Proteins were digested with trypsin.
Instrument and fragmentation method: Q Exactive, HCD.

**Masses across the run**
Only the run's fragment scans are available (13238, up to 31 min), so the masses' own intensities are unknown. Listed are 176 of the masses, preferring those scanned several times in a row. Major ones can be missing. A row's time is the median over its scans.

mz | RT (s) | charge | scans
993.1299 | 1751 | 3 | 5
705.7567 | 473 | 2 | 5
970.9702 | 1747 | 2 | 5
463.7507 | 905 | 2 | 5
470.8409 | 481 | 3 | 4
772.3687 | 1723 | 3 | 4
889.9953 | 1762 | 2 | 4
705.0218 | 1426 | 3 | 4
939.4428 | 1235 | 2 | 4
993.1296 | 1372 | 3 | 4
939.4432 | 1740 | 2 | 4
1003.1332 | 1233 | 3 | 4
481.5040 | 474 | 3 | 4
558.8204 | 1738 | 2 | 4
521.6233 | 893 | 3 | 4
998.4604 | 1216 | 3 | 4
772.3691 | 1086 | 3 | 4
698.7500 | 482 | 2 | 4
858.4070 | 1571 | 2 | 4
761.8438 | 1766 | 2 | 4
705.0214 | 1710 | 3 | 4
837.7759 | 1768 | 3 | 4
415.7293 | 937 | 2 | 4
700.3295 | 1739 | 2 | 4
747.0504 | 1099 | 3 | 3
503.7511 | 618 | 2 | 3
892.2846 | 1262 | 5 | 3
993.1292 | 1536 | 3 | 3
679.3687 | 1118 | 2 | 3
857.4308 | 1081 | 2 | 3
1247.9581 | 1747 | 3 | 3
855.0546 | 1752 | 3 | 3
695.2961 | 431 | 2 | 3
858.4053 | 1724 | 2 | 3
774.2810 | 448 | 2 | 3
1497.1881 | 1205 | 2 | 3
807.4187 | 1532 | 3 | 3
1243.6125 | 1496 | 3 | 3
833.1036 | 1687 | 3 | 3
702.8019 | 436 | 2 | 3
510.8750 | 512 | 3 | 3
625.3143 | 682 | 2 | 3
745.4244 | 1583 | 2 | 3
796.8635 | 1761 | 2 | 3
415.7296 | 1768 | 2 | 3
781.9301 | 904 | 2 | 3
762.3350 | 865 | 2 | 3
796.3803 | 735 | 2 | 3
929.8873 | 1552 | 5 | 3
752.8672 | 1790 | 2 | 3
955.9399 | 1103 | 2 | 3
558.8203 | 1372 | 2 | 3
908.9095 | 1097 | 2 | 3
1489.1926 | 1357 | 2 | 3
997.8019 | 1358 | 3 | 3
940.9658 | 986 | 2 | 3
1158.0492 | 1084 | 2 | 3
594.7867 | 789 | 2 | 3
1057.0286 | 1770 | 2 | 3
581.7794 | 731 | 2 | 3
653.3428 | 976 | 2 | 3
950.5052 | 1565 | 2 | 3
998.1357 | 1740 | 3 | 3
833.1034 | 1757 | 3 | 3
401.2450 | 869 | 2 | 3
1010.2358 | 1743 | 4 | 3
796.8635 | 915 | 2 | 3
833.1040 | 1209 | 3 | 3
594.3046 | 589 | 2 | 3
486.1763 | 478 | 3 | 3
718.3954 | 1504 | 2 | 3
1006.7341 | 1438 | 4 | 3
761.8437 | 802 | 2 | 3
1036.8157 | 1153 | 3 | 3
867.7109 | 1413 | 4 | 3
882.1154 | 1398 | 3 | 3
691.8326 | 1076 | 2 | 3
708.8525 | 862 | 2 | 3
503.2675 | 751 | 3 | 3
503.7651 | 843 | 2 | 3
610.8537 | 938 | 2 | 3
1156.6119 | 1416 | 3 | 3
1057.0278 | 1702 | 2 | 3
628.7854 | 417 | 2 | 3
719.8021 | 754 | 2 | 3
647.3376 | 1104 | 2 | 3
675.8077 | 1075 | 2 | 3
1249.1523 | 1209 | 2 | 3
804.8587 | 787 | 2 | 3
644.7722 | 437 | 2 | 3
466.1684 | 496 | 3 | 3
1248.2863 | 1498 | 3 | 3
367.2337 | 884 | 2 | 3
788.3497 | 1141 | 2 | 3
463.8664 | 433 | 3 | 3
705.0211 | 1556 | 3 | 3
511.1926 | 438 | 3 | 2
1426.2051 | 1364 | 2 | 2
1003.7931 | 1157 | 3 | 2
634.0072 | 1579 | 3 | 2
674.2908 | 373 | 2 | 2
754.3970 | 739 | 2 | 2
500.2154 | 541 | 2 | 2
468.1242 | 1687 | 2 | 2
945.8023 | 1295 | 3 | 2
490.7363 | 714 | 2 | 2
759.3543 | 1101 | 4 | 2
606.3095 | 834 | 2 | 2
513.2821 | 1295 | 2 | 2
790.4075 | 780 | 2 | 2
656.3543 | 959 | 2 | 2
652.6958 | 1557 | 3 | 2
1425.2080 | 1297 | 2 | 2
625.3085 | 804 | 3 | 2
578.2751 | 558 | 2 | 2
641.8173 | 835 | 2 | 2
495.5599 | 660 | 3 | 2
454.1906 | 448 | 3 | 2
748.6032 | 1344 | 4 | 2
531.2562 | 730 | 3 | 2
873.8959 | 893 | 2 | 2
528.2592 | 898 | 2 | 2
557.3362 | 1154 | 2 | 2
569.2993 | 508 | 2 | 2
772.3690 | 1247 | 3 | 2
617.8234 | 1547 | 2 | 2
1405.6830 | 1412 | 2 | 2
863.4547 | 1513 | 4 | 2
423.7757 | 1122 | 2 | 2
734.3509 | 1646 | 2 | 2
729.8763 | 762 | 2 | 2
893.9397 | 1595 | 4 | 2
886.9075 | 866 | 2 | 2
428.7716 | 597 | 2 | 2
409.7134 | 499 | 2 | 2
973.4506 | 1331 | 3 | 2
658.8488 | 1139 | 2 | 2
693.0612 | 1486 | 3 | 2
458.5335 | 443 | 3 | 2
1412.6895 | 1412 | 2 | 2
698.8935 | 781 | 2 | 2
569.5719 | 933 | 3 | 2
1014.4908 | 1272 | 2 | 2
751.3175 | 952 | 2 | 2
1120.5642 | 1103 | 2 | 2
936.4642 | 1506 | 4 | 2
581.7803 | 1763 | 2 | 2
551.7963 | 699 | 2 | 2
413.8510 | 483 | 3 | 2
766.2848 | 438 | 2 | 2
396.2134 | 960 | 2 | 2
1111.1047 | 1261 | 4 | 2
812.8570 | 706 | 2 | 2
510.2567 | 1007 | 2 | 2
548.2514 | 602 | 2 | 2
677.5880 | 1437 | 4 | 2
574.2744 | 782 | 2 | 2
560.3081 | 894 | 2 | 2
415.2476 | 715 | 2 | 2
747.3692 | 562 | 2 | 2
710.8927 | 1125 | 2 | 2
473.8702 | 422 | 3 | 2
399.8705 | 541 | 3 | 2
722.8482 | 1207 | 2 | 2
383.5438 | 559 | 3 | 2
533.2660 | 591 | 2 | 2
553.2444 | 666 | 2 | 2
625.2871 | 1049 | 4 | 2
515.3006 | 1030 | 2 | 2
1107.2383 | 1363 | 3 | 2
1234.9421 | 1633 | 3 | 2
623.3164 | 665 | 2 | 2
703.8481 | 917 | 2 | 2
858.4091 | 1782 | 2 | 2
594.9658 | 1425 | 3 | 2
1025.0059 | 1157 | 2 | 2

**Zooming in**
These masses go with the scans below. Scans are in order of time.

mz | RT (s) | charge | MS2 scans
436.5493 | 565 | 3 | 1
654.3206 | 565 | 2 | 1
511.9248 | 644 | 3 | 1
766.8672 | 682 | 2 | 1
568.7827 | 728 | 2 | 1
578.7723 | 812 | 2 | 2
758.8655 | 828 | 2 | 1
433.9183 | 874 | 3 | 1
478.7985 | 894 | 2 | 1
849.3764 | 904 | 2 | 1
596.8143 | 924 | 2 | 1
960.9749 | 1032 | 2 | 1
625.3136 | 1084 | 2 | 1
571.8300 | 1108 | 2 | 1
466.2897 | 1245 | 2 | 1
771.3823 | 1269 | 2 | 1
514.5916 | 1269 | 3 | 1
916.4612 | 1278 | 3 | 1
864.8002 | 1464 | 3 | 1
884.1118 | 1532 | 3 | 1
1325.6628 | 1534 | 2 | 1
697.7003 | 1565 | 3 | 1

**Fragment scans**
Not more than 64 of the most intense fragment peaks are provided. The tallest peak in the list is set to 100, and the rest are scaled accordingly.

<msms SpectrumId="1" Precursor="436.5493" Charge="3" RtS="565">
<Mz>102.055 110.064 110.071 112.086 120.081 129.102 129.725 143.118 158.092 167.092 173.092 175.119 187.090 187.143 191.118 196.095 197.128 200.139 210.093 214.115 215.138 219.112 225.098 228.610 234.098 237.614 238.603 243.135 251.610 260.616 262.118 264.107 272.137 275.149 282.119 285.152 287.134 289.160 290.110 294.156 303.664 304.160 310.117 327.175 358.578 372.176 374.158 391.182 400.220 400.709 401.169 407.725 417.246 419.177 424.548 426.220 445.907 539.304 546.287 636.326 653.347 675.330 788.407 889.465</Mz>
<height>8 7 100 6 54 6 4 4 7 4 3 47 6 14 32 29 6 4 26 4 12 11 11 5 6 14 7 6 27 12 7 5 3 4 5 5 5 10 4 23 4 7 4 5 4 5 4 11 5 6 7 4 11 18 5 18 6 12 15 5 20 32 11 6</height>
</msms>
What it could be:
* HSGHTLEEIER [very strong]
Peak labels: 102.055 = imm(E), 110.071 = imm(H), 112.086 = imm(R-17), 158.092 = y1-17, 175.119 = y1, 187.143 = internal TL-28, 197.128 = internal TL-18, 210.093 = b4(2+), 215.138 = internal TL, 225.098 = b2, 243.135 = internal LE, 251.610 = b5-18(2+), 260.616 = b5(2+), 264.107 = b3-18, 282.119 = b3, 287.134 = y2-17, 304.160 = y2, 372.176 = internal LEE, 391.182 = a4, 400.220 = y3-17, 401.169 = b4-18, 417.246 = y3, 419.177 = b4, 546.287 = y4, 675.330 = y5, 788.407 = y6, 889.465 = y7

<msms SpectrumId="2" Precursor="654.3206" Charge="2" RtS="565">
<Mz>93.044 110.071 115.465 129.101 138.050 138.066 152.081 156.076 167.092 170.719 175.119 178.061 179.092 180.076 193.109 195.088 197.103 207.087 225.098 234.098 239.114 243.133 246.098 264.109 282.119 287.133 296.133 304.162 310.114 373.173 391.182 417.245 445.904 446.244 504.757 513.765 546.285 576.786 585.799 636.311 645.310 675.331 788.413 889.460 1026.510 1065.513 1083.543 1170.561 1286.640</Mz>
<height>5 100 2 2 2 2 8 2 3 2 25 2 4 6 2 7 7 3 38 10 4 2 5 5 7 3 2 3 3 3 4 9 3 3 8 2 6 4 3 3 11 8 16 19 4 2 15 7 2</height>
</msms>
Same neutral mass as scan 1, at another charge and at about the same time. The peaks in common include scan 1's b3, y1, y2, y3, y4, y5, y6 and y7.
What it could be:
* HSGHTLEEIER [very strong]
Peak labels: 110.071 = imm(H), 167.092 = internal GH-28, 175.119 = y1, 195.088 = internal GH, 197.103 = a2, 207.087 = b2-18, 225.098 = b2, 239.114 = internal HT, 243.133 = internal LE, 264.109 = b3-18, 282.119 = b3, 287.133 = y2-17, 296.133 = internal GHT, 304.162 = y2, 417.245 = y3, 504.757 = y8-18(2+), 513.765 = y8(2+), 546.285 = y4, 576.786 = y10-18(2+), 645.310 = p-18(2+), 675.331 = y5, 788.413 = y6, 889.460 = y7, 1026.510 = y8, 1083.543 = y9, 1170.561 = y10

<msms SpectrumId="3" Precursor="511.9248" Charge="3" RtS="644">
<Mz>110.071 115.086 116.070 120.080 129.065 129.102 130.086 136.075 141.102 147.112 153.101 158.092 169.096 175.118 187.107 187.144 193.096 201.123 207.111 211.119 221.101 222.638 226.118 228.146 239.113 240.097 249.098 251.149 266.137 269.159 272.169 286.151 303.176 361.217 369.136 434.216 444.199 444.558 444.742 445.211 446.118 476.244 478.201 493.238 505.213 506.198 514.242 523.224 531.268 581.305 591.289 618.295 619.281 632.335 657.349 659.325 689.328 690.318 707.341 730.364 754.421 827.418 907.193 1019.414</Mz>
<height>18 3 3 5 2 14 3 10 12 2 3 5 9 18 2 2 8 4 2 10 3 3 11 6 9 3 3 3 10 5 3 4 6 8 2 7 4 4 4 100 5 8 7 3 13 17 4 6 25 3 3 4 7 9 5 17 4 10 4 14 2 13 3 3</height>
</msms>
What it could be:
* QQEHLAPAGAPMQR [very strong]
Peak labels: 110.071 = imm(H), 129.065 = internal AG, 141.102 = internal AP-28, 158.092 = y1-17, 169.096 = internal AP, 175.118 = y1, 226.118 = internal PAG, 239.113 = b2-18, 240.097 = b2-17, 251.149 = internal HL, 266.137 = y4(2+), 286.151 = y2-17, 303.176 = y2, 369.136 = b3-17, 434.216 = y3, 493.238 = b10-18(2+), 505.213 = b4-18, 506.198 = b4-17, 514.242 = y4-17, 523.224 = b4, 531.268 = y4, 618.295 = b5-18, 619.281 = b5-17, 659.325 = y6, 689.328 = b6-18, 690.318 = b6-17, 707.341 = b6, 730.364 = y7, 827.418 = y8

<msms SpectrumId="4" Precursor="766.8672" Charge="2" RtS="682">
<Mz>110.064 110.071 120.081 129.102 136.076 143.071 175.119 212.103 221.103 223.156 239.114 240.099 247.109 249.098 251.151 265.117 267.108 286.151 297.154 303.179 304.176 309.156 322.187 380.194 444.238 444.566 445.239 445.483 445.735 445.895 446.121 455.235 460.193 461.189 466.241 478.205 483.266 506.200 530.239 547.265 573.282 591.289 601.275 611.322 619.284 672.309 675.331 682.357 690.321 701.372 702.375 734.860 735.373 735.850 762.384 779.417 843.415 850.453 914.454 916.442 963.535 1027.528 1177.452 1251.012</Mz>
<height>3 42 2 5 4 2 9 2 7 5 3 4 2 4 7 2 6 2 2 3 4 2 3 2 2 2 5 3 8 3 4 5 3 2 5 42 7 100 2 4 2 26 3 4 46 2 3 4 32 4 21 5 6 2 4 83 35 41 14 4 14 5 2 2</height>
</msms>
What it could be:
* [Gln->pyro-Glu]-QQEHLAPAGAPM[Oxidation]QR [very strong]
Peak labels: 110.071 = imm(H), 175.119 = y1, 212.103 = a2, 223.156 = internal HL-28, 239.114 = internal EH-28, 240.099 = b2, 249.098 = internal EH-18, 251.151 = internal HL, 267.108 = internal EH, 286.151 = y2-17, 297.154 = internal APAG, 303.179 = y2, 322.187 = internal HLA, 380.194 = internal EHL, 478.205 = a4, 483.266 = y4-64, 506.200 = b4, 530.239 = y4-17, 547.265 = y4, 591.289 = a5, 601.275 = b5-18, 611.322 = y6-64, 619.284 = b5, 672.309 = b6-18, 675.331 = y6, 690.321 = b6, 779.417 = y8-64, 843.415 = y8, 850.453 = y9-64, 914.454 = y9, 963.535 = y10-64, 1027.528 = y10

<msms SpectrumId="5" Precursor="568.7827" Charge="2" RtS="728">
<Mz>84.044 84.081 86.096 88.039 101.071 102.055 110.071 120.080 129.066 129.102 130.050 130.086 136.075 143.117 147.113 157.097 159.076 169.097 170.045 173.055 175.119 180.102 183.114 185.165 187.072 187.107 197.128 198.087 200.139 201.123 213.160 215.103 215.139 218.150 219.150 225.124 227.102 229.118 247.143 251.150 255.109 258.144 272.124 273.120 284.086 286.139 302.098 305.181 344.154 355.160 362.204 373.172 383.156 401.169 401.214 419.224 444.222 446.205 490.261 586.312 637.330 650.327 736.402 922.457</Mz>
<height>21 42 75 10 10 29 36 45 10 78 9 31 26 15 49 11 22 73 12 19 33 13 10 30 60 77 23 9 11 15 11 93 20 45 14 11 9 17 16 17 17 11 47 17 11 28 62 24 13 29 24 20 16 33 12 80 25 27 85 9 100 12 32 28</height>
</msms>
What it could be:
* VDGEVFAGGSAK [very strong]
Peak labels: 84.044 = imm(E-18), 84.081 = imm(K-17), 88.039 = imm(D), 101.071 = internal AG-28, 102.055 = imm(E), 120.080 = imm(F), 129.066 = internal AG, 129.102 = y1-18, 130.086 = y1-17, 147.113 = y1, 159.076 = internal SA, 173.055 = internal DG, 187.072 = internal GE, 187.107 = a2, 200.139 = y2-18, 201.123 = y2-17, 215.103 = b2, 218.150 = y2, 219.150 = internal VF-28, 229.118 = internal EV, 247.143 = internal VF, 272.124 = b3, 273.120 = internal AGGS, 284.086 = internal DGE-18, 286.139 = internal GEV, 302.098 = internal DGE, 305.181 = y3, 362.204 = y4, 373.172 = a4, 383.156 = b4-18, 401.169 = b4, 401.214 = y5-18, 419.224 = y5, 490.261 = y6, 637.330 = y7, 736.402 = y8, 922.457 = y10

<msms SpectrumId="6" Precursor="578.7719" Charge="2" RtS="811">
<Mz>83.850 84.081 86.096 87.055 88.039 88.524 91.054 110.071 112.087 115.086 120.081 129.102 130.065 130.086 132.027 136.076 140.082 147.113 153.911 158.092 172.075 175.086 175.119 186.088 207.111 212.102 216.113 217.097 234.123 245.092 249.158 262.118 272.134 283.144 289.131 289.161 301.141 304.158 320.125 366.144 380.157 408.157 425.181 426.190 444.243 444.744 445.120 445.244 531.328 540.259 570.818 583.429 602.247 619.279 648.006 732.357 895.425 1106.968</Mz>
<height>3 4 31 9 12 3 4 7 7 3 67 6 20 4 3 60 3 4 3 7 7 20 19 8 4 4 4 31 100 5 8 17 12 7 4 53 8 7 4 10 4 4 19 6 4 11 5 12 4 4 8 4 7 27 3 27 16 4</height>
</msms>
What it could be:
* NFYINTDNR [very strong]
Peak labels: 86.096 = imm(L/I), 87.055 = a1, 88.039 = imm(D), 112.087 = imm(R-17), 120.081 = imm(F), 136.076 = imm(Y), 158.092 = y1-17, 175.119 = y1, 234.123 = a2, 245.092 = b2-17, 262.118 = b2, 272.134 = y2-17, 289.161 = y2, 301.141 = y5-18(2+), 408.157 = b3-17, 425.181 = b3, 602.247 = y5-17, 619.279 = y5, 732.357 = y6, 895.425 = y7

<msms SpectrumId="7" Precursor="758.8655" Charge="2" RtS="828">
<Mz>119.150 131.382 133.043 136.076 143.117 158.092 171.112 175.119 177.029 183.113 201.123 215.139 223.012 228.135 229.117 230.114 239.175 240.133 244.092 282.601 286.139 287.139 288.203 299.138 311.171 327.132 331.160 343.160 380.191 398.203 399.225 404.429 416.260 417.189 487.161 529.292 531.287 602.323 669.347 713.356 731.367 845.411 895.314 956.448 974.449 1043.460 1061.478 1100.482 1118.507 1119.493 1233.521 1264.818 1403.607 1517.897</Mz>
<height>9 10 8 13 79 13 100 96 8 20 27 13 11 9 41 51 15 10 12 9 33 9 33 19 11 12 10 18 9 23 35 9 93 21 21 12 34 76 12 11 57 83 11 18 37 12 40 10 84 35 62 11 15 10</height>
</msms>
What it could be:
* IGLDGSENEADQIR [very strong]
Peak labels: 143.117 = a2, 158.092 = y1-17, 171.112 = b2, 175.119 = y1, 201.123 = internal LD-28, 229.117 = internal LD, 244.092 = internal EN, 286.139 = internal GLD, 288.203 = y2, 343.160 = internal GLDG, 399.225 = b4, 416.260 = y3, 531.287 = y4, 602.323 = y5, 713.356 = y6-18, 731.367 = y6, 845.411 = y7, 956.448 = y8-18, 974.449 = y8, 1043.460 = y9-18, 1061.478 = y9, 1100.482 = y10-18, 1118.507 = y10, 1233.521 = y11

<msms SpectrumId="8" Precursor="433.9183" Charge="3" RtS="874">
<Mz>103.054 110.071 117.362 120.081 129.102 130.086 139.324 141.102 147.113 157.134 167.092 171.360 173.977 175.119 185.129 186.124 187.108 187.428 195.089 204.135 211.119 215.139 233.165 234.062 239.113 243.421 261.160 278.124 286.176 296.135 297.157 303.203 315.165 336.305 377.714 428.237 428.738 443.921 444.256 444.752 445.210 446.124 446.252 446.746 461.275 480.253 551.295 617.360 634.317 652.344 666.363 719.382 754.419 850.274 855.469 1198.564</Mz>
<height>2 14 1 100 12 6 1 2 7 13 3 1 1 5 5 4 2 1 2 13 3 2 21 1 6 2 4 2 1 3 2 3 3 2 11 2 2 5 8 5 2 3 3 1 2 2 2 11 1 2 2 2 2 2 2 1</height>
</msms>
What it could be:
* FLAITHGVSAVGK [very strong]
Peak labels: 110.071 = imm(H), 120.081 = imm(F), 129.102 = y1-18, 130.086 = y1-17, 147.113 = y1, 157.134 = internal LA-28, 167.092 = internal HG-28, 185.129 = internal LA, 186.124 = y2-18, 187.108 = y2-17, 195.089 = internal HG, 204.135 = y2, 211.119 = internal TH-28, 215.139 = internal IT, 233.165 = a2, 239.113 = internal TH, 261.160 = b2, 278.124 = internal THG-18, 286.176 = y3-17, 296.135 = internal THG, 303.203 = y3, 315.165 = internal GVSA, 377.714 = y8(2+), 428.237 = y9(2+), 428.738 = y9(2+) 13C, 461.275 = y5, 617.360 = y7, 754.419 = y8, 855.469 = y9

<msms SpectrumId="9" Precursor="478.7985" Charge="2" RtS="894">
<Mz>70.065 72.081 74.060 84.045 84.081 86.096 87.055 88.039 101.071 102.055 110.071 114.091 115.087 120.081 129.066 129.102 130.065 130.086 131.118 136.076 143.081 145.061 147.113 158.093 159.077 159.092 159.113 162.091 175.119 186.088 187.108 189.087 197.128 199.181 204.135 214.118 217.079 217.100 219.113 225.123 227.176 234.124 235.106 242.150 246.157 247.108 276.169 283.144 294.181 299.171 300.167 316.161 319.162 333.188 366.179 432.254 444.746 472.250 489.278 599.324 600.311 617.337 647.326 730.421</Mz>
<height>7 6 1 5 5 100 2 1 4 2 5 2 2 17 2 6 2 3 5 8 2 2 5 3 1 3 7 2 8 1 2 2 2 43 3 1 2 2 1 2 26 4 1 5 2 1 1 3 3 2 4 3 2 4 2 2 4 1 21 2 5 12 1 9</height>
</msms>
What it could be:
* LLIQGVGTR [very strong]
Peak labels: 72.081 = imm(V), 74.060 = imm(T), 84.045 = imm(Q-17), 86.096 = imm(L/I), 101.071 = imm(Q), 158.093 = y1-17, 159.077 = internal GT, 175.119 = y1, 186.088 = internal QG, 199.181 = a2, 214.118 = internal GVG, 227.176 = b2, 242.150 = internal IQ, 276.169 = y2, 299.171 = internal IQG, 300.167 = y6-18(2+), 316.161 = y3-17, 333.188 = y3, 432.254 = y4, 472.250 = y5-17, 489.278 = y5, 599.324 = y6-18, 600.311 = y6-17, 617.337 = y6, 730.421 = y7

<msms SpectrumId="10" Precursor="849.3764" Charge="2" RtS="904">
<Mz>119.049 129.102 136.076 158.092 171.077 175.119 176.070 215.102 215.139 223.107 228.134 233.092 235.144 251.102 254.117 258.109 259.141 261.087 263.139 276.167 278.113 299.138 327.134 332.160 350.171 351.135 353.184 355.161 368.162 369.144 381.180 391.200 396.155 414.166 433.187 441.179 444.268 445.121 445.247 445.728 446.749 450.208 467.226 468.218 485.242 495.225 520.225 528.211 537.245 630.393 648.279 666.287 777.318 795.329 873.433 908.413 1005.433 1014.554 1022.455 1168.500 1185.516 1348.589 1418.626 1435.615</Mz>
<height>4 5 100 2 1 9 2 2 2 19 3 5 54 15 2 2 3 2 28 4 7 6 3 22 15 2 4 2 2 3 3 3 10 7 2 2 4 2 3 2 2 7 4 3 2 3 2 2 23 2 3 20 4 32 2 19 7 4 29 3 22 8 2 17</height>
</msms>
What it could be:
* VYSYYNLEESC[Propionamide]TR [strong]
Peak labels: 136.076 = imm(Y), 158.092 = y1-17, 175.119 = y1, 223.107 = internal YS-28, 228.134 = internal NL, 233.092 = internal YS-18, 235.144 = a2, 251.102 = internal YS, 259.141 = y2-17, 263.139 = b2, 276.167 = y2, 278.113 = internal YN, 299.138 = internal YY-28, 327.134 = internal YY, 332.160 = b3-18, 350.171 = b3, 391.200 = internal YNL, 396.155 = internal YSY-18, 414.166 = internal YSY, 433.187 = y3-17, 441.179 = internal YYN, 450.208 = y3, 495.225 = b4-18, 528.211 = internal SYYN, 537.245 = y4, 648.279 = y5-18, 666.287 = y5, 777.318 = y6-18, 795.329 = y6, 908.413 = y7, 1005.433 = y8-17, 1022.455 = y8, 1168.500 = y9-17, 1185.516 = y9, 1348.589 = y10, 1435.615 = y11

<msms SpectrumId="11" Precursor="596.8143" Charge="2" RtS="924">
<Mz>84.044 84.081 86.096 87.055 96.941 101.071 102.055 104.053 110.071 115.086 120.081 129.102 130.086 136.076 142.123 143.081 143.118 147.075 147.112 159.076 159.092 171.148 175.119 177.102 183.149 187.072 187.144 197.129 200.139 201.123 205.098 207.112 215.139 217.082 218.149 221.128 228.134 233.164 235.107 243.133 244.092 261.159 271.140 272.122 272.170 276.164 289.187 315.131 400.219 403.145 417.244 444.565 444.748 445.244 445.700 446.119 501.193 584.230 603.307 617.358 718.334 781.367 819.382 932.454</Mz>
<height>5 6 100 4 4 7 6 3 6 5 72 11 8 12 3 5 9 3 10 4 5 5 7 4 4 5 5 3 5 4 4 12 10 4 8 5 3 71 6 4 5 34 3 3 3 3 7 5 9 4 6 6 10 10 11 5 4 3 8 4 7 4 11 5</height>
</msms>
What it could be:
* LFITDADQAAK [very strong]
Peak labels: 84.044 = imm(Q-17), 84.081 = imm(K-17), 86.096 = imm(L/I), 101.071 = imm(Q), 115.086 = internal AA-28, 120.081 = imm(F), 129.102 = y1-18, 130.086 = y1-17, 143.081 = internal AA, 147.112 = y1, 159.076 = internal DA-28, 187.072 = internal DA, 187.144 = internal IT-28, 197.129 = internal IT-18, 200.139 = y2-18, 201.123 = y2-17, 215.139 = internal IT, 217.082 = internal TD, 218.149 = y2, 233.164 = a2, 244.092 = internal DQ, 261.159 = b2, 271.140 = internal QAA, 289.187 = y3, 315.131 = internal ADQ, 400.219 = y4-17, 403.145 = internal TDAD, 417.244 = y4, 603.307 = y6, 718.334 = y7, 819.382 = y8

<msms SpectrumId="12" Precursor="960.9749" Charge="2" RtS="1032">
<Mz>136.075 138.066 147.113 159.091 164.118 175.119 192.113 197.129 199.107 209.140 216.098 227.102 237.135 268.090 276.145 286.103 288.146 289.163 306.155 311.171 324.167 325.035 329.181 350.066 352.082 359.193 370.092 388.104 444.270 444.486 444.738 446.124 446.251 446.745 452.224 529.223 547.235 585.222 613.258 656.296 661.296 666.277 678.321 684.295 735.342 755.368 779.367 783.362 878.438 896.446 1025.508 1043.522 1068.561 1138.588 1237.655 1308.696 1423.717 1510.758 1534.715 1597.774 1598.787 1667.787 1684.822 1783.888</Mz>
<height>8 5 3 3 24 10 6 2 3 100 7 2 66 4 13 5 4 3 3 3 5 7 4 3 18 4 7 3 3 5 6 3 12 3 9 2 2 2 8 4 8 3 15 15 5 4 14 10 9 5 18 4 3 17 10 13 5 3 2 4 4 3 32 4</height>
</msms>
What it could be:
* HVSSSDAVLFVTPEYNR [very strong]
Peak labels: 136.075 = imm(Y), 175.119 = y1, 199.107 = internal TP, 209.140 = a2, 227.102 = internal PE, 237.135 = b2, 289.163 = y2, 306.155 = b3-18, 324.167 = b3, 452.224 = y3, 613.258 = b6, 656.296 = a7, 661.296 = y5-17, 666.277 = b7-18, 678.321 = y5, 684.295 = b7, 755.368 = a8, 779.367 = y6, 783.362 = b8, 878.438 = y7, 896.446 = b9, 1025.508 = y8, 1043.522 = b10, 1138.588 = y9, 1237.655 = y10, 1308.696 = y11, 1423.717 = y12, 1510.758 = y13, 1597.774 = y14, 1598.787 = y14 13C, 1667.787 = y15-17, 1684.822 = y15, 1783.888 = y16

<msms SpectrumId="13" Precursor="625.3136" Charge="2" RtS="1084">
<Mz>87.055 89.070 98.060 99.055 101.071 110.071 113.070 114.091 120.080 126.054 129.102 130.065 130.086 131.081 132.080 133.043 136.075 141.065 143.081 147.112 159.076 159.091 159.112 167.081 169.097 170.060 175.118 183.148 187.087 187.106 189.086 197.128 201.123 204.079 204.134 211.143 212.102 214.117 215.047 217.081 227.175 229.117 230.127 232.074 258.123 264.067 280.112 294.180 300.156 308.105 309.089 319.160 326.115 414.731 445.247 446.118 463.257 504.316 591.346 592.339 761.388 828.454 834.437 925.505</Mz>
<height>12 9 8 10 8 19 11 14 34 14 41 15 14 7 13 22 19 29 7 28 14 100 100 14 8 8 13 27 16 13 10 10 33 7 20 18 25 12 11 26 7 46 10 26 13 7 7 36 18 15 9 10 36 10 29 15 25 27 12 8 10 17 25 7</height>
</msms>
What it could be:
* GTAWDQSPIFK [weak]
* GTAWDQSPLFK [weak]
The sequence fits with Ile and with Leu.
Peak labels (first sequence): 101.071 = imm(Q), 120.080 = imm(F), 129.102 = y1-18, 130.086 = y1-17, 131.081 = a2, 141.065 = b2-18, 147.112 = y1, 159.076 = b2, 159.091 = imm(W), 212.102 = b3-18, 294.180 = y2, 504.316 = y4, 591.346 = y5, 834.437 = y7

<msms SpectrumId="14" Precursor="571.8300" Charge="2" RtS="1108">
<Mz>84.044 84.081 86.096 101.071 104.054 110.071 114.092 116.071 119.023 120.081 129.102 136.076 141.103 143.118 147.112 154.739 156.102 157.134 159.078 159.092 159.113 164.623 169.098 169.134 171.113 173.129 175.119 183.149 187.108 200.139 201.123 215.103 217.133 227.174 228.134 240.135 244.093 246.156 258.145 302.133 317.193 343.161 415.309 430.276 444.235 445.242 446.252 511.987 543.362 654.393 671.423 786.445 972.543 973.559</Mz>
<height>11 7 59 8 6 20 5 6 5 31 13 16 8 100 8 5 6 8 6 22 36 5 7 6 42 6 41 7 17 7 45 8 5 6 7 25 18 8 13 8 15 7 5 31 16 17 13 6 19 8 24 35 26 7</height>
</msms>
What it could be: no confident match

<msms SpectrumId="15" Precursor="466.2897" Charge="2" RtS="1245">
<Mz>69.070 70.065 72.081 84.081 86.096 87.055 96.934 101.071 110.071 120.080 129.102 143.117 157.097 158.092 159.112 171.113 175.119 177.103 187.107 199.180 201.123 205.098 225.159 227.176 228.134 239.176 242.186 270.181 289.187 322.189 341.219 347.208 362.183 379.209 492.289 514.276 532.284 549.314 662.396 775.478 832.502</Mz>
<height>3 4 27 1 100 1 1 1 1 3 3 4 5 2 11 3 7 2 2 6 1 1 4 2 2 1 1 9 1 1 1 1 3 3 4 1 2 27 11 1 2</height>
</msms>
What it could be:
* VGIIGLGFR [very strong]
Peak labels: 72.081 = imm(V), 86.096 = imm(L/I), 120.080 = imm(F), 129.102 = a2, 143.117 = internal GI-28, 157.097 = b2, 158.092 = y1-17, 171.113 = internal GI, 175.119 = y1, 177.103 = internal GF-28, 199.180 = internal II-28, 205.098 = internal GF, 227.176 = internal II, 228.134 = internal GLG, 242.186 = a3, 270.181 = b3, 322.189 = y2, 341.219 = internal GIIG, 362.183 = y3-17, 379.209 = y3, 492.289 = y4, 532.284 = y5-17, 549.314 = y5, 662.396 = y6, 775.478 = y7, 832.502 = y8

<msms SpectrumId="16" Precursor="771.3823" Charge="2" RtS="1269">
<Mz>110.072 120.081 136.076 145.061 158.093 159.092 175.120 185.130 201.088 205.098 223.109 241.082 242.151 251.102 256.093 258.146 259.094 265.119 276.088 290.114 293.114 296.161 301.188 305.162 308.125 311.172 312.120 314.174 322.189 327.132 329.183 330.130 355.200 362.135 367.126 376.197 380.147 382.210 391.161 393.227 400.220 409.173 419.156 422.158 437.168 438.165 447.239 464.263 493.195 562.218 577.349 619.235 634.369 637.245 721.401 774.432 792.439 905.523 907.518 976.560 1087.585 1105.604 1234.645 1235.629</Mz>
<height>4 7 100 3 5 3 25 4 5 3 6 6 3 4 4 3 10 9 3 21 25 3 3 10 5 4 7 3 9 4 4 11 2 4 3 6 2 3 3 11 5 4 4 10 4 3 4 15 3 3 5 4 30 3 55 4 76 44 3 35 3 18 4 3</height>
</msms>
What it could be:
* GSYEEALASGIAAFR [very strong]
Peak labels: 120.081 = imm(F), 136.076 = imm(Y), 145.061 = b2, 158.093 = y1-17, 175.120 = y1, 185.130 = internal AL, 201.088 = internal EA, 223.109 = internal SY-28, 241.082 = internal EE-18, 242.151 = internal GIA, 251.102 = internal SY, 258.146 = internal SGI, 259.094 = internal EE, 265.119 = internal YE-28, 290.114 = b3-18, 293.114 = internal YE, 296.161 = internal EAL-18, 305.162 = y2-17, 308.125 = b3, 312.120 = internal EEA-18, 314.174 = internal EAL, 322.189 = y2, 329.183 = internal LASG, 330.130 = internal EEA, 362.135 = internal SYE-18, 376.197 = y3-17, 380.147 = internal SYE, 393.227 = y3, 409.173 = a4, 419.156 = b4-18, 422.158 = internal YEE, 437.168 = b4, 447.239 = y4-17, 464.263 = y4, 493.195 = internal YEEA, 577.349 = y5, 619.235 = b6-18, 634.369 = y6, 637.245 = b6, 721.401 = y7, 774.432 = y8-18, 792.439 = y8, 905.523 = y9, 976.560 = y10, 1087.585 = y11-18, 1105.604 = y11, 1234.645 = y12

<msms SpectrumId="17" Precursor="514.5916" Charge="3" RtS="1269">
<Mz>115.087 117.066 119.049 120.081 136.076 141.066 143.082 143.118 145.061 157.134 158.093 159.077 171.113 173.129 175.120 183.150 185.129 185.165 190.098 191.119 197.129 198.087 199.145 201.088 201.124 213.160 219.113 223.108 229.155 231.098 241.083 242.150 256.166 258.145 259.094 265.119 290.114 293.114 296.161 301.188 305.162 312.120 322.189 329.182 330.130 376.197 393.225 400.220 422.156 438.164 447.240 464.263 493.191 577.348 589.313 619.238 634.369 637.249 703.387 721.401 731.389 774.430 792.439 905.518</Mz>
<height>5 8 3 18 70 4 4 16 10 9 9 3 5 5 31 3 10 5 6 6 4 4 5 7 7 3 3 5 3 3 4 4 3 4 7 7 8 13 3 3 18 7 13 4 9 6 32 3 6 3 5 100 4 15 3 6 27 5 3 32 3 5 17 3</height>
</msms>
Same neutral mass as scan 16, at another charge and at about the same time. Recurring here: scan 16's y2, y3, y4, y5, y6, y7, y8 and y9.
What it could be:
* GSYEEALASGIAAFR [very strong]
Peak labels: 115.087 = internal AA-28, 117.066 = a2, 120.081 = imm(F), 136.076 = imm(Y), 141.066 = internal AS-18, 143.082 = internal AA, 143.118 = internal GI-28, 145.061 = b2, 157.134 = internal AL-28, 158.093 = y1-17, 159.077 = internal AS, 171.113 = internal GI, 175.120 = y1, 185.129 = internal AL, 191.119 = internal AF-28, 201.088 = internal EA, 219.113 = internal AF, 231.098 = internal EE-28, 241.083 = internal EE-18, 242.150 = internal GIA, 256.166 = internal ALA, 258.145 = internal SGI, 259.094 = internal EE, 265.119 = internal YE-28, 290.114 = b3-18, 293.114 = internal YE, 305.162 = y2-17, 312.120 = internal EEA-18, 322.189 = y2, 329.182 = internal LASG, 330.130 = internal EEA, 376.197 = y3-17, 393.225 = y3, 422.156 = internal YEE, 447.240 = y4-17, 464.263 = y4, 577.348 = y5, 619.238 = b6-18, 634.369 = y6, 637.249 = b6, 703.387 = y7-18, 721.401 = y7, 774.430 = y8-18, 792.439 = y8, 905.518 = y9

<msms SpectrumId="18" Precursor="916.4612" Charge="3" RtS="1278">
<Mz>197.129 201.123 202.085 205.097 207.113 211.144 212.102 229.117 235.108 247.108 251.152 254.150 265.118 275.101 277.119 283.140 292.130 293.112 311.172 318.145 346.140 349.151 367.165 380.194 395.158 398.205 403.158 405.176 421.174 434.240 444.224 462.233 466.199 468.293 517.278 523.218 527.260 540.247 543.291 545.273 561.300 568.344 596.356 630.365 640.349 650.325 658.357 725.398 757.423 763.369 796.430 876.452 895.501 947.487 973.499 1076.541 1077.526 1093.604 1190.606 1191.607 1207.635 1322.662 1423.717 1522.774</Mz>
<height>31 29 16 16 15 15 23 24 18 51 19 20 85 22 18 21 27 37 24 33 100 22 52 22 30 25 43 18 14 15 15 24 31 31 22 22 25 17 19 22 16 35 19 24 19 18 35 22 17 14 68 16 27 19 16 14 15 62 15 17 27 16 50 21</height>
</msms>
What it could be:
* EYAGFPVGGSFLVTDNPTVAEQHLAK [strong]
Peak labels: 197.129 = internal PV, 201.123 = y2-17, 205.097 = internal GF, 207.113 = internal YA-28, 212.102 = internal NP, 235.108 = internal YA, 251.152 = internal HL, 254.150 = internal PVG, 265.118 = a2, 275.101 = b2-18, 292.130 = internal YAG, 293.112 = b2, 311.172 = internal PVGG, 346.140 = b3-18, 349.151 = internal GGSF, 398.205 = internal PVGGS, 403.158 = b4-18, 421.174 = b4, 468.293 = y4, 545.273 = internal PVGGSF, 596.356 = y5, 725.398 = y6, 796.430 = y7, 895.501 = y8, 1093.604 = y10, 1190.606 = y11-17, 1191.607 = y11-17 13C, 1207.635 = y11, 1322.662 = y12, 1423.717 = y13, 1522.774 = y14

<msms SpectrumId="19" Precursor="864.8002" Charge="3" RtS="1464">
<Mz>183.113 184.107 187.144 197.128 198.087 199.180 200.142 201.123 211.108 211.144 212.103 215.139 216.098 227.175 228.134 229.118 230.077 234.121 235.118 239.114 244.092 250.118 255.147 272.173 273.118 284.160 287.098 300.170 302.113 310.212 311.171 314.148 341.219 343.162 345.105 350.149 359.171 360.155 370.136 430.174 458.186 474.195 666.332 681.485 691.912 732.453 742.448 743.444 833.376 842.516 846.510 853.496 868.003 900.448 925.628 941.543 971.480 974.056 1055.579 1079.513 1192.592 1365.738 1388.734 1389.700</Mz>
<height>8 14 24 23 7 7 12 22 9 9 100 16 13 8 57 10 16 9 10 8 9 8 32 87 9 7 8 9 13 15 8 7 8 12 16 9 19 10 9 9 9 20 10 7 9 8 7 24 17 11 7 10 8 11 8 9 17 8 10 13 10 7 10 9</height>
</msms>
What it could be: not identified

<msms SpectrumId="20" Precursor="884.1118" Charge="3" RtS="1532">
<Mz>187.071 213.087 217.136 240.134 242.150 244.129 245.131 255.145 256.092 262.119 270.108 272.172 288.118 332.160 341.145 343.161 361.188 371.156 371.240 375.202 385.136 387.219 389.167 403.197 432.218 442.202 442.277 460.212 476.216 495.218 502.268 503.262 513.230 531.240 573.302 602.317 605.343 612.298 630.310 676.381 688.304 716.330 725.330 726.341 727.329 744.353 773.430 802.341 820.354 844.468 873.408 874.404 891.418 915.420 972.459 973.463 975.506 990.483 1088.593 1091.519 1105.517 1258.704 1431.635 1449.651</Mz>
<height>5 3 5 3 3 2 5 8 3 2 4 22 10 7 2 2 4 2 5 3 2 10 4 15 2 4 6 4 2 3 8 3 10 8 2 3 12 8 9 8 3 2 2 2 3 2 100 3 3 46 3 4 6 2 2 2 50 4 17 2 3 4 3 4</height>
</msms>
What it could be:
* TGETAAVNFVDGTEGLLMAPAYAVPR [very strong]
Peak labels: 187.071 = internal GE, 217.136 = internal LM-28, 240.134 = internal APA, 242.150 = internal AAV, 244.129 = internal TAA, 245.131 = internal LM, 255.145 = y2-17, 262.119 = internal NF, 270.108 = b3-18, 272.172 = y2, 288.118 = b3, 332.160 = internal PAY, 361.188 = internal VNF, 371.156 = b4-18, 371.240 = y3, 387.219 = y7(2+), 389.167 = b4, 403.197 = internal APAY, 442.277 = y4, 476.216 = internal NFVD, 502.268 = internal PAYAV, 513.230 = b6-18, 531.240 = b6, 602.317 = a7, 605.343 = y5, 612.298 = b7-18, 630.310 = b7, 676.381 = y6, 726.341 = b8-18, 727.329 = b8-17, 744.353 = b8, 773.430 = y7, 844.468 = y8, 873.408 = b9-18, 891.418 = b9, 973.463 = b10-17, 975.506 = y9, 990.483 = b10, 1088.593 = y10, 1105.517 = b11, 1258.704 = y12, 1431.635 = b15-18, 1449.651 = b15

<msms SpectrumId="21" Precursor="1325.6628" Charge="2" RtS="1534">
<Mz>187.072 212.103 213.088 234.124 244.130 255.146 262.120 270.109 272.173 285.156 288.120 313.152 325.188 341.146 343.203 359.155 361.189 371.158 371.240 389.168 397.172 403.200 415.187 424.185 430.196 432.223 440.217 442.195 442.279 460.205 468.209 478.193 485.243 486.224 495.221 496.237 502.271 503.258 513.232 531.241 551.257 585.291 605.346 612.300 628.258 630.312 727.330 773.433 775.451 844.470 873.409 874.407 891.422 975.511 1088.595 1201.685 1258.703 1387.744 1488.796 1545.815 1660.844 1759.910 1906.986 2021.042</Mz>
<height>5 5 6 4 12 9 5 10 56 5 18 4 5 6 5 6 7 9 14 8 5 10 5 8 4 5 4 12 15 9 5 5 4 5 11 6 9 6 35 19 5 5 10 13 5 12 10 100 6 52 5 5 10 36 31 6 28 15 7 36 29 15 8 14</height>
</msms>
Same neutral mass as scan 20, in a different charge state and at about the same time. Shared peaks include scan 20's y3, y4, y5, y7, y8, y9, y10 and y12.
What it could be:
* TGETAAVNFVDGTEGLLMAPAYAVPR [very strong]
Peak labels: 187.072 = internal GE, 234.124 = internal NF-28, 244.130 = internal TAA, 255.146 = y2-17, 262.120 = internal NF, 270.109 = b3-18, 272.173 = y2, 285.156 = internal AVN, 288.120 = b3, 359.155 = internal GETA, 361.189 = internal VNF, 371.158 = b4-18, 371.240 = y3, 389.168 = b4, 403.200 = internal APAY, 432.223 = internal AVNF, 442.195 = b5-18, 442.279 = y4, 460.205 = b5, 502.271 = internal PAYAV, 513.232 = b6-18, 531.241 = b6, 605.346 = y5, 612.300 = b7-18, 630.312 = b7, 727.330 = b8-17, 773.433 = y7, 844.470 = y8, 873.409 = b9-18, 874.407 = b9-18 13C, 891.422 = b9, 975.511 = y9, 1088.595 = y10, 1201.685 = y11, 1258.703 = y12, 1387.744 = y13, 1488.796 = y14, 1545.815 = y15, 1660.844 = y16, 1759.910 = y17, 1906.986 = y18

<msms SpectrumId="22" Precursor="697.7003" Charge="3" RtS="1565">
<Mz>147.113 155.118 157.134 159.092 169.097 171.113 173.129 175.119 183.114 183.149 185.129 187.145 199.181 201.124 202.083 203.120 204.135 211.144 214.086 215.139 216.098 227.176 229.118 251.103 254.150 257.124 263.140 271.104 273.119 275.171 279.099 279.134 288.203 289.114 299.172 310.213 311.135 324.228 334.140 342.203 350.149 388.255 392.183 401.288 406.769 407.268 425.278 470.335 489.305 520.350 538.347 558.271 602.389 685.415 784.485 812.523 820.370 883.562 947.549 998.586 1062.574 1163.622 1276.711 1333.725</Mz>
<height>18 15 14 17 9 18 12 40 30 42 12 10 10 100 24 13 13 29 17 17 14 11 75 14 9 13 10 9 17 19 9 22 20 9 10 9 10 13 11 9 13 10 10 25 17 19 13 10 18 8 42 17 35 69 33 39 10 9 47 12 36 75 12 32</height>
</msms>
What it could be:
* IDLSNSQGITDYVFHLLR [very strong]
Peak labels: 171.113 = internal GI, 175.119 = y1, 187.145 = internal IT-28, 199.181 = internal LL-28, 201.124 = a2, 202.083 = internal SN, 215.139 = internal IT, 216.098 = internal SQ, 227.176 = internal LL, 229.118 = b2, 251.103 = internal DY-28, 263.140 = internal YV, 271.104 = internal SNS-18, 273.119 = internal SQG, 279.099 = internal DY, 288.203 = y2, 289.114 = internal SNS, 299.172 = internal QGI, 342.203 = b3, 401.288 = y3, 538.347 = y4, 685.415 = y5, 784.485 = y6, 947.549 = y7, 1062.574 = y8, 1163.622 = y9, 1276.711 = y10, 1333.725 = y11

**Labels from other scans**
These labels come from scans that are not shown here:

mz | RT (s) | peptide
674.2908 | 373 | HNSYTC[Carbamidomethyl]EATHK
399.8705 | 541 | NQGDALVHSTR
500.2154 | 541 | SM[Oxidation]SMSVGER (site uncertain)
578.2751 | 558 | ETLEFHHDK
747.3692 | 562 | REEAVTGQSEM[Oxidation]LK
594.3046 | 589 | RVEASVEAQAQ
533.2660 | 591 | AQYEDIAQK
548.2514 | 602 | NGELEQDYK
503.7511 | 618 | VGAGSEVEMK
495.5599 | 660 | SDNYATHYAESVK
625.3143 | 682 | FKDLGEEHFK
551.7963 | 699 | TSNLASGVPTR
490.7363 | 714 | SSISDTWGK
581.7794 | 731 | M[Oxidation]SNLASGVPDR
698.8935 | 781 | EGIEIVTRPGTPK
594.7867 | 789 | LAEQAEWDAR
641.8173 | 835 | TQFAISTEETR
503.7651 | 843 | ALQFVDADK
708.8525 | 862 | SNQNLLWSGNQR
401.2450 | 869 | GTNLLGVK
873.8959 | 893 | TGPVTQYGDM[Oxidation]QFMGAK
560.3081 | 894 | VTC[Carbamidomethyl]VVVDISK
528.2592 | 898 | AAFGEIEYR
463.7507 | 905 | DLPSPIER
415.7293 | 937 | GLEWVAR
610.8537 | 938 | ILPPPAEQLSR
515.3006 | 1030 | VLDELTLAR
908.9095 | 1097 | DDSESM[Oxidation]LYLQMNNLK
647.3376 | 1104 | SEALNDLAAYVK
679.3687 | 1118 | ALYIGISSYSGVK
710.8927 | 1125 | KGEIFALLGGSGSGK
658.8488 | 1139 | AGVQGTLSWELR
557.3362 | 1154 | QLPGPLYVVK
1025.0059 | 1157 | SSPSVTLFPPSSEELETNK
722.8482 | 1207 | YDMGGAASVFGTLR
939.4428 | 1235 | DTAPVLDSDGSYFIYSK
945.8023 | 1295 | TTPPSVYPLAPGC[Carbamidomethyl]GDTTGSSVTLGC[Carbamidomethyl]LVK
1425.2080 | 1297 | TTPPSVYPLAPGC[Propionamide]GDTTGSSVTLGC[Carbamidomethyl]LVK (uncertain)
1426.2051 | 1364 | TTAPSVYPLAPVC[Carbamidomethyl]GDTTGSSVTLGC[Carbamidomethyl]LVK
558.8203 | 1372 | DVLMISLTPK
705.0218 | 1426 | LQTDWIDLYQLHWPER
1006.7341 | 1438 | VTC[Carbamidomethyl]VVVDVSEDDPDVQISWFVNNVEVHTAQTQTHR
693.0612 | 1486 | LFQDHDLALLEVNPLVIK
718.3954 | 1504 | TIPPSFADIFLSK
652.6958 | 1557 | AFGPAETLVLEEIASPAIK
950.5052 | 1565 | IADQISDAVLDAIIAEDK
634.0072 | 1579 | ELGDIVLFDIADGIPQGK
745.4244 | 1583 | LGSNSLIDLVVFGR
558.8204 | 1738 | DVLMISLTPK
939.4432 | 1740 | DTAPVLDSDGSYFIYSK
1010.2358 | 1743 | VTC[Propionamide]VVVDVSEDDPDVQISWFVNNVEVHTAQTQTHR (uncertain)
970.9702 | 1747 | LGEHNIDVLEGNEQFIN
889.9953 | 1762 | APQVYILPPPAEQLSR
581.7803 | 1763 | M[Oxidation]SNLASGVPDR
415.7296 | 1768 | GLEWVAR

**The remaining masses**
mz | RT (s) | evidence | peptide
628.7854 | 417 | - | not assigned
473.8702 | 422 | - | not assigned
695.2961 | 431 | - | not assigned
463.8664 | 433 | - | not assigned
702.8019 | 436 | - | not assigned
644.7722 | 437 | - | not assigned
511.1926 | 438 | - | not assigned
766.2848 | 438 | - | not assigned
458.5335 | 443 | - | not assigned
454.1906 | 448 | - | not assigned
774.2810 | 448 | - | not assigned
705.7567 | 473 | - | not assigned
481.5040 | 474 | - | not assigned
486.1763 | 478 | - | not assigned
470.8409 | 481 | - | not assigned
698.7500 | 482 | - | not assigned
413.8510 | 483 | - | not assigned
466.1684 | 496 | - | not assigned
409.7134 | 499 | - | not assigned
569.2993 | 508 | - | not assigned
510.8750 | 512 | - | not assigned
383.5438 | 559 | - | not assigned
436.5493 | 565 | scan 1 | HSGHTLEEIER
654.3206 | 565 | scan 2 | HSGHTLEEIER
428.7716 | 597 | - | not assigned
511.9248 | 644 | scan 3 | QQEHLAPAGAPMQR
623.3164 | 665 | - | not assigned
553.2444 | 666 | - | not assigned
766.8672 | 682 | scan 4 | [Gln->pyro-Glu]-QQEHLAPAGAPM[Oxidation]QR
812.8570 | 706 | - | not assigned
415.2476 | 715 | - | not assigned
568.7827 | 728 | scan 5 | VDGEVFAGGSAK
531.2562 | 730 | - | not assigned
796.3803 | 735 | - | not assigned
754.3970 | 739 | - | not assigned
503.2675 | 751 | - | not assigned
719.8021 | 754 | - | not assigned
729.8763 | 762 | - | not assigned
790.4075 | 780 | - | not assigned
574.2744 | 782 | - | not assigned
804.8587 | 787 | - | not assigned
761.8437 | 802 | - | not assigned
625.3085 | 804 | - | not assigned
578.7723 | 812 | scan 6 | NFYINTDNR
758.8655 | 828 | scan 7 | IGLDGSENEADQIR
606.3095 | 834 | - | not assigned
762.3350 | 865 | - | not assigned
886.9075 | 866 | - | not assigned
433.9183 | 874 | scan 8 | FLAITHGVSAVGK
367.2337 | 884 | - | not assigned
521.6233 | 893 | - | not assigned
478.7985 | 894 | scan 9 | LLIQGVGTR
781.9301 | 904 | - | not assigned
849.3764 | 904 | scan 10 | VYSYYNLEESC[Propionamide]TR
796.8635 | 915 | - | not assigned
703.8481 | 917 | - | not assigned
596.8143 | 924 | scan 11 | LFITDADQAAK
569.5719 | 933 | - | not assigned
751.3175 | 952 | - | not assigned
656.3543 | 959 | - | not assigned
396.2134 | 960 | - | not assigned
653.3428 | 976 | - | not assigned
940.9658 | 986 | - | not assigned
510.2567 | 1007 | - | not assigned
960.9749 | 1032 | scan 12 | HVSSSDAVLFVTPEYNR
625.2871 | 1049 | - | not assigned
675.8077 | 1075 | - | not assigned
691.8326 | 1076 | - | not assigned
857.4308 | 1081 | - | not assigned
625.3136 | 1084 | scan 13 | GTAWDQSPIFK (I or L uncertain)
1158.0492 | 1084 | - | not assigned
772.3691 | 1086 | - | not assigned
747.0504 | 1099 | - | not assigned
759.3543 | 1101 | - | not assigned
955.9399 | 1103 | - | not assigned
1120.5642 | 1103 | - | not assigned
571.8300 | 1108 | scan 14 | not assigned
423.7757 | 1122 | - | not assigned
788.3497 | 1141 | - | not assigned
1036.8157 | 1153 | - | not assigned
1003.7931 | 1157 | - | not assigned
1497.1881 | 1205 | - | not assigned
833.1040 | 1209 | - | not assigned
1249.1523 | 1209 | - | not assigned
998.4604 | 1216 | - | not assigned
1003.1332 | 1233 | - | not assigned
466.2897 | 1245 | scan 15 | VGIIGLGFR
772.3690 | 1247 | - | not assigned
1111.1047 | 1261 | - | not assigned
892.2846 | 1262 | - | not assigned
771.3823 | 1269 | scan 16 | GSYEEALASGIAAFR
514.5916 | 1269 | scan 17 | GSYEEALASGIAAFR
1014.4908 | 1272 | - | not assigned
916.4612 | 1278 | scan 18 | EYAGFPVGGSFLVTDNPTVAEQHLAK
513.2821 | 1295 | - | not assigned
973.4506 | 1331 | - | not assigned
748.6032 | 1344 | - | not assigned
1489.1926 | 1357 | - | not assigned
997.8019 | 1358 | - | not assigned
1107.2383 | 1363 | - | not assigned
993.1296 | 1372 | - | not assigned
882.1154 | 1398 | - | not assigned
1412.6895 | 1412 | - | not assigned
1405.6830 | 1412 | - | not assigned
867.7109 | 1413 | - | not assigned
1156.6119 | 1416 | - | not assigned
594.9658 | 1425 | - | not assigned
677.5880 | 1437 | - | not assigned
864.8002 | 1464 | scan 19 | not assigned
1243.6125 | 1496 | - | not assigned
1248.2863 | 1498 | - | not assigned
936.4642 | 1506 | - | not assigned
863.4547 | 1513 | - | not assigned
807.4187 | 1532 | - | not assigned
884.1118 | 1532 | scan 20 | TGETAAVNFVDGTEGLLMAPAYAVPR
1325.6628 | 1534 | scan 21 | TGETAAVNFVDGTEGLLMAPAYAVPR
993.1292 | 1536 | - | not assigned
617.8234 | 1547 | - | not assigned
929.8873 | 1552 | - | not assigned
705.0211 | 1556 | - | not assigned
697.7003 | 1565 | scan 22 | IDLSNSQGITDYVFHLLR
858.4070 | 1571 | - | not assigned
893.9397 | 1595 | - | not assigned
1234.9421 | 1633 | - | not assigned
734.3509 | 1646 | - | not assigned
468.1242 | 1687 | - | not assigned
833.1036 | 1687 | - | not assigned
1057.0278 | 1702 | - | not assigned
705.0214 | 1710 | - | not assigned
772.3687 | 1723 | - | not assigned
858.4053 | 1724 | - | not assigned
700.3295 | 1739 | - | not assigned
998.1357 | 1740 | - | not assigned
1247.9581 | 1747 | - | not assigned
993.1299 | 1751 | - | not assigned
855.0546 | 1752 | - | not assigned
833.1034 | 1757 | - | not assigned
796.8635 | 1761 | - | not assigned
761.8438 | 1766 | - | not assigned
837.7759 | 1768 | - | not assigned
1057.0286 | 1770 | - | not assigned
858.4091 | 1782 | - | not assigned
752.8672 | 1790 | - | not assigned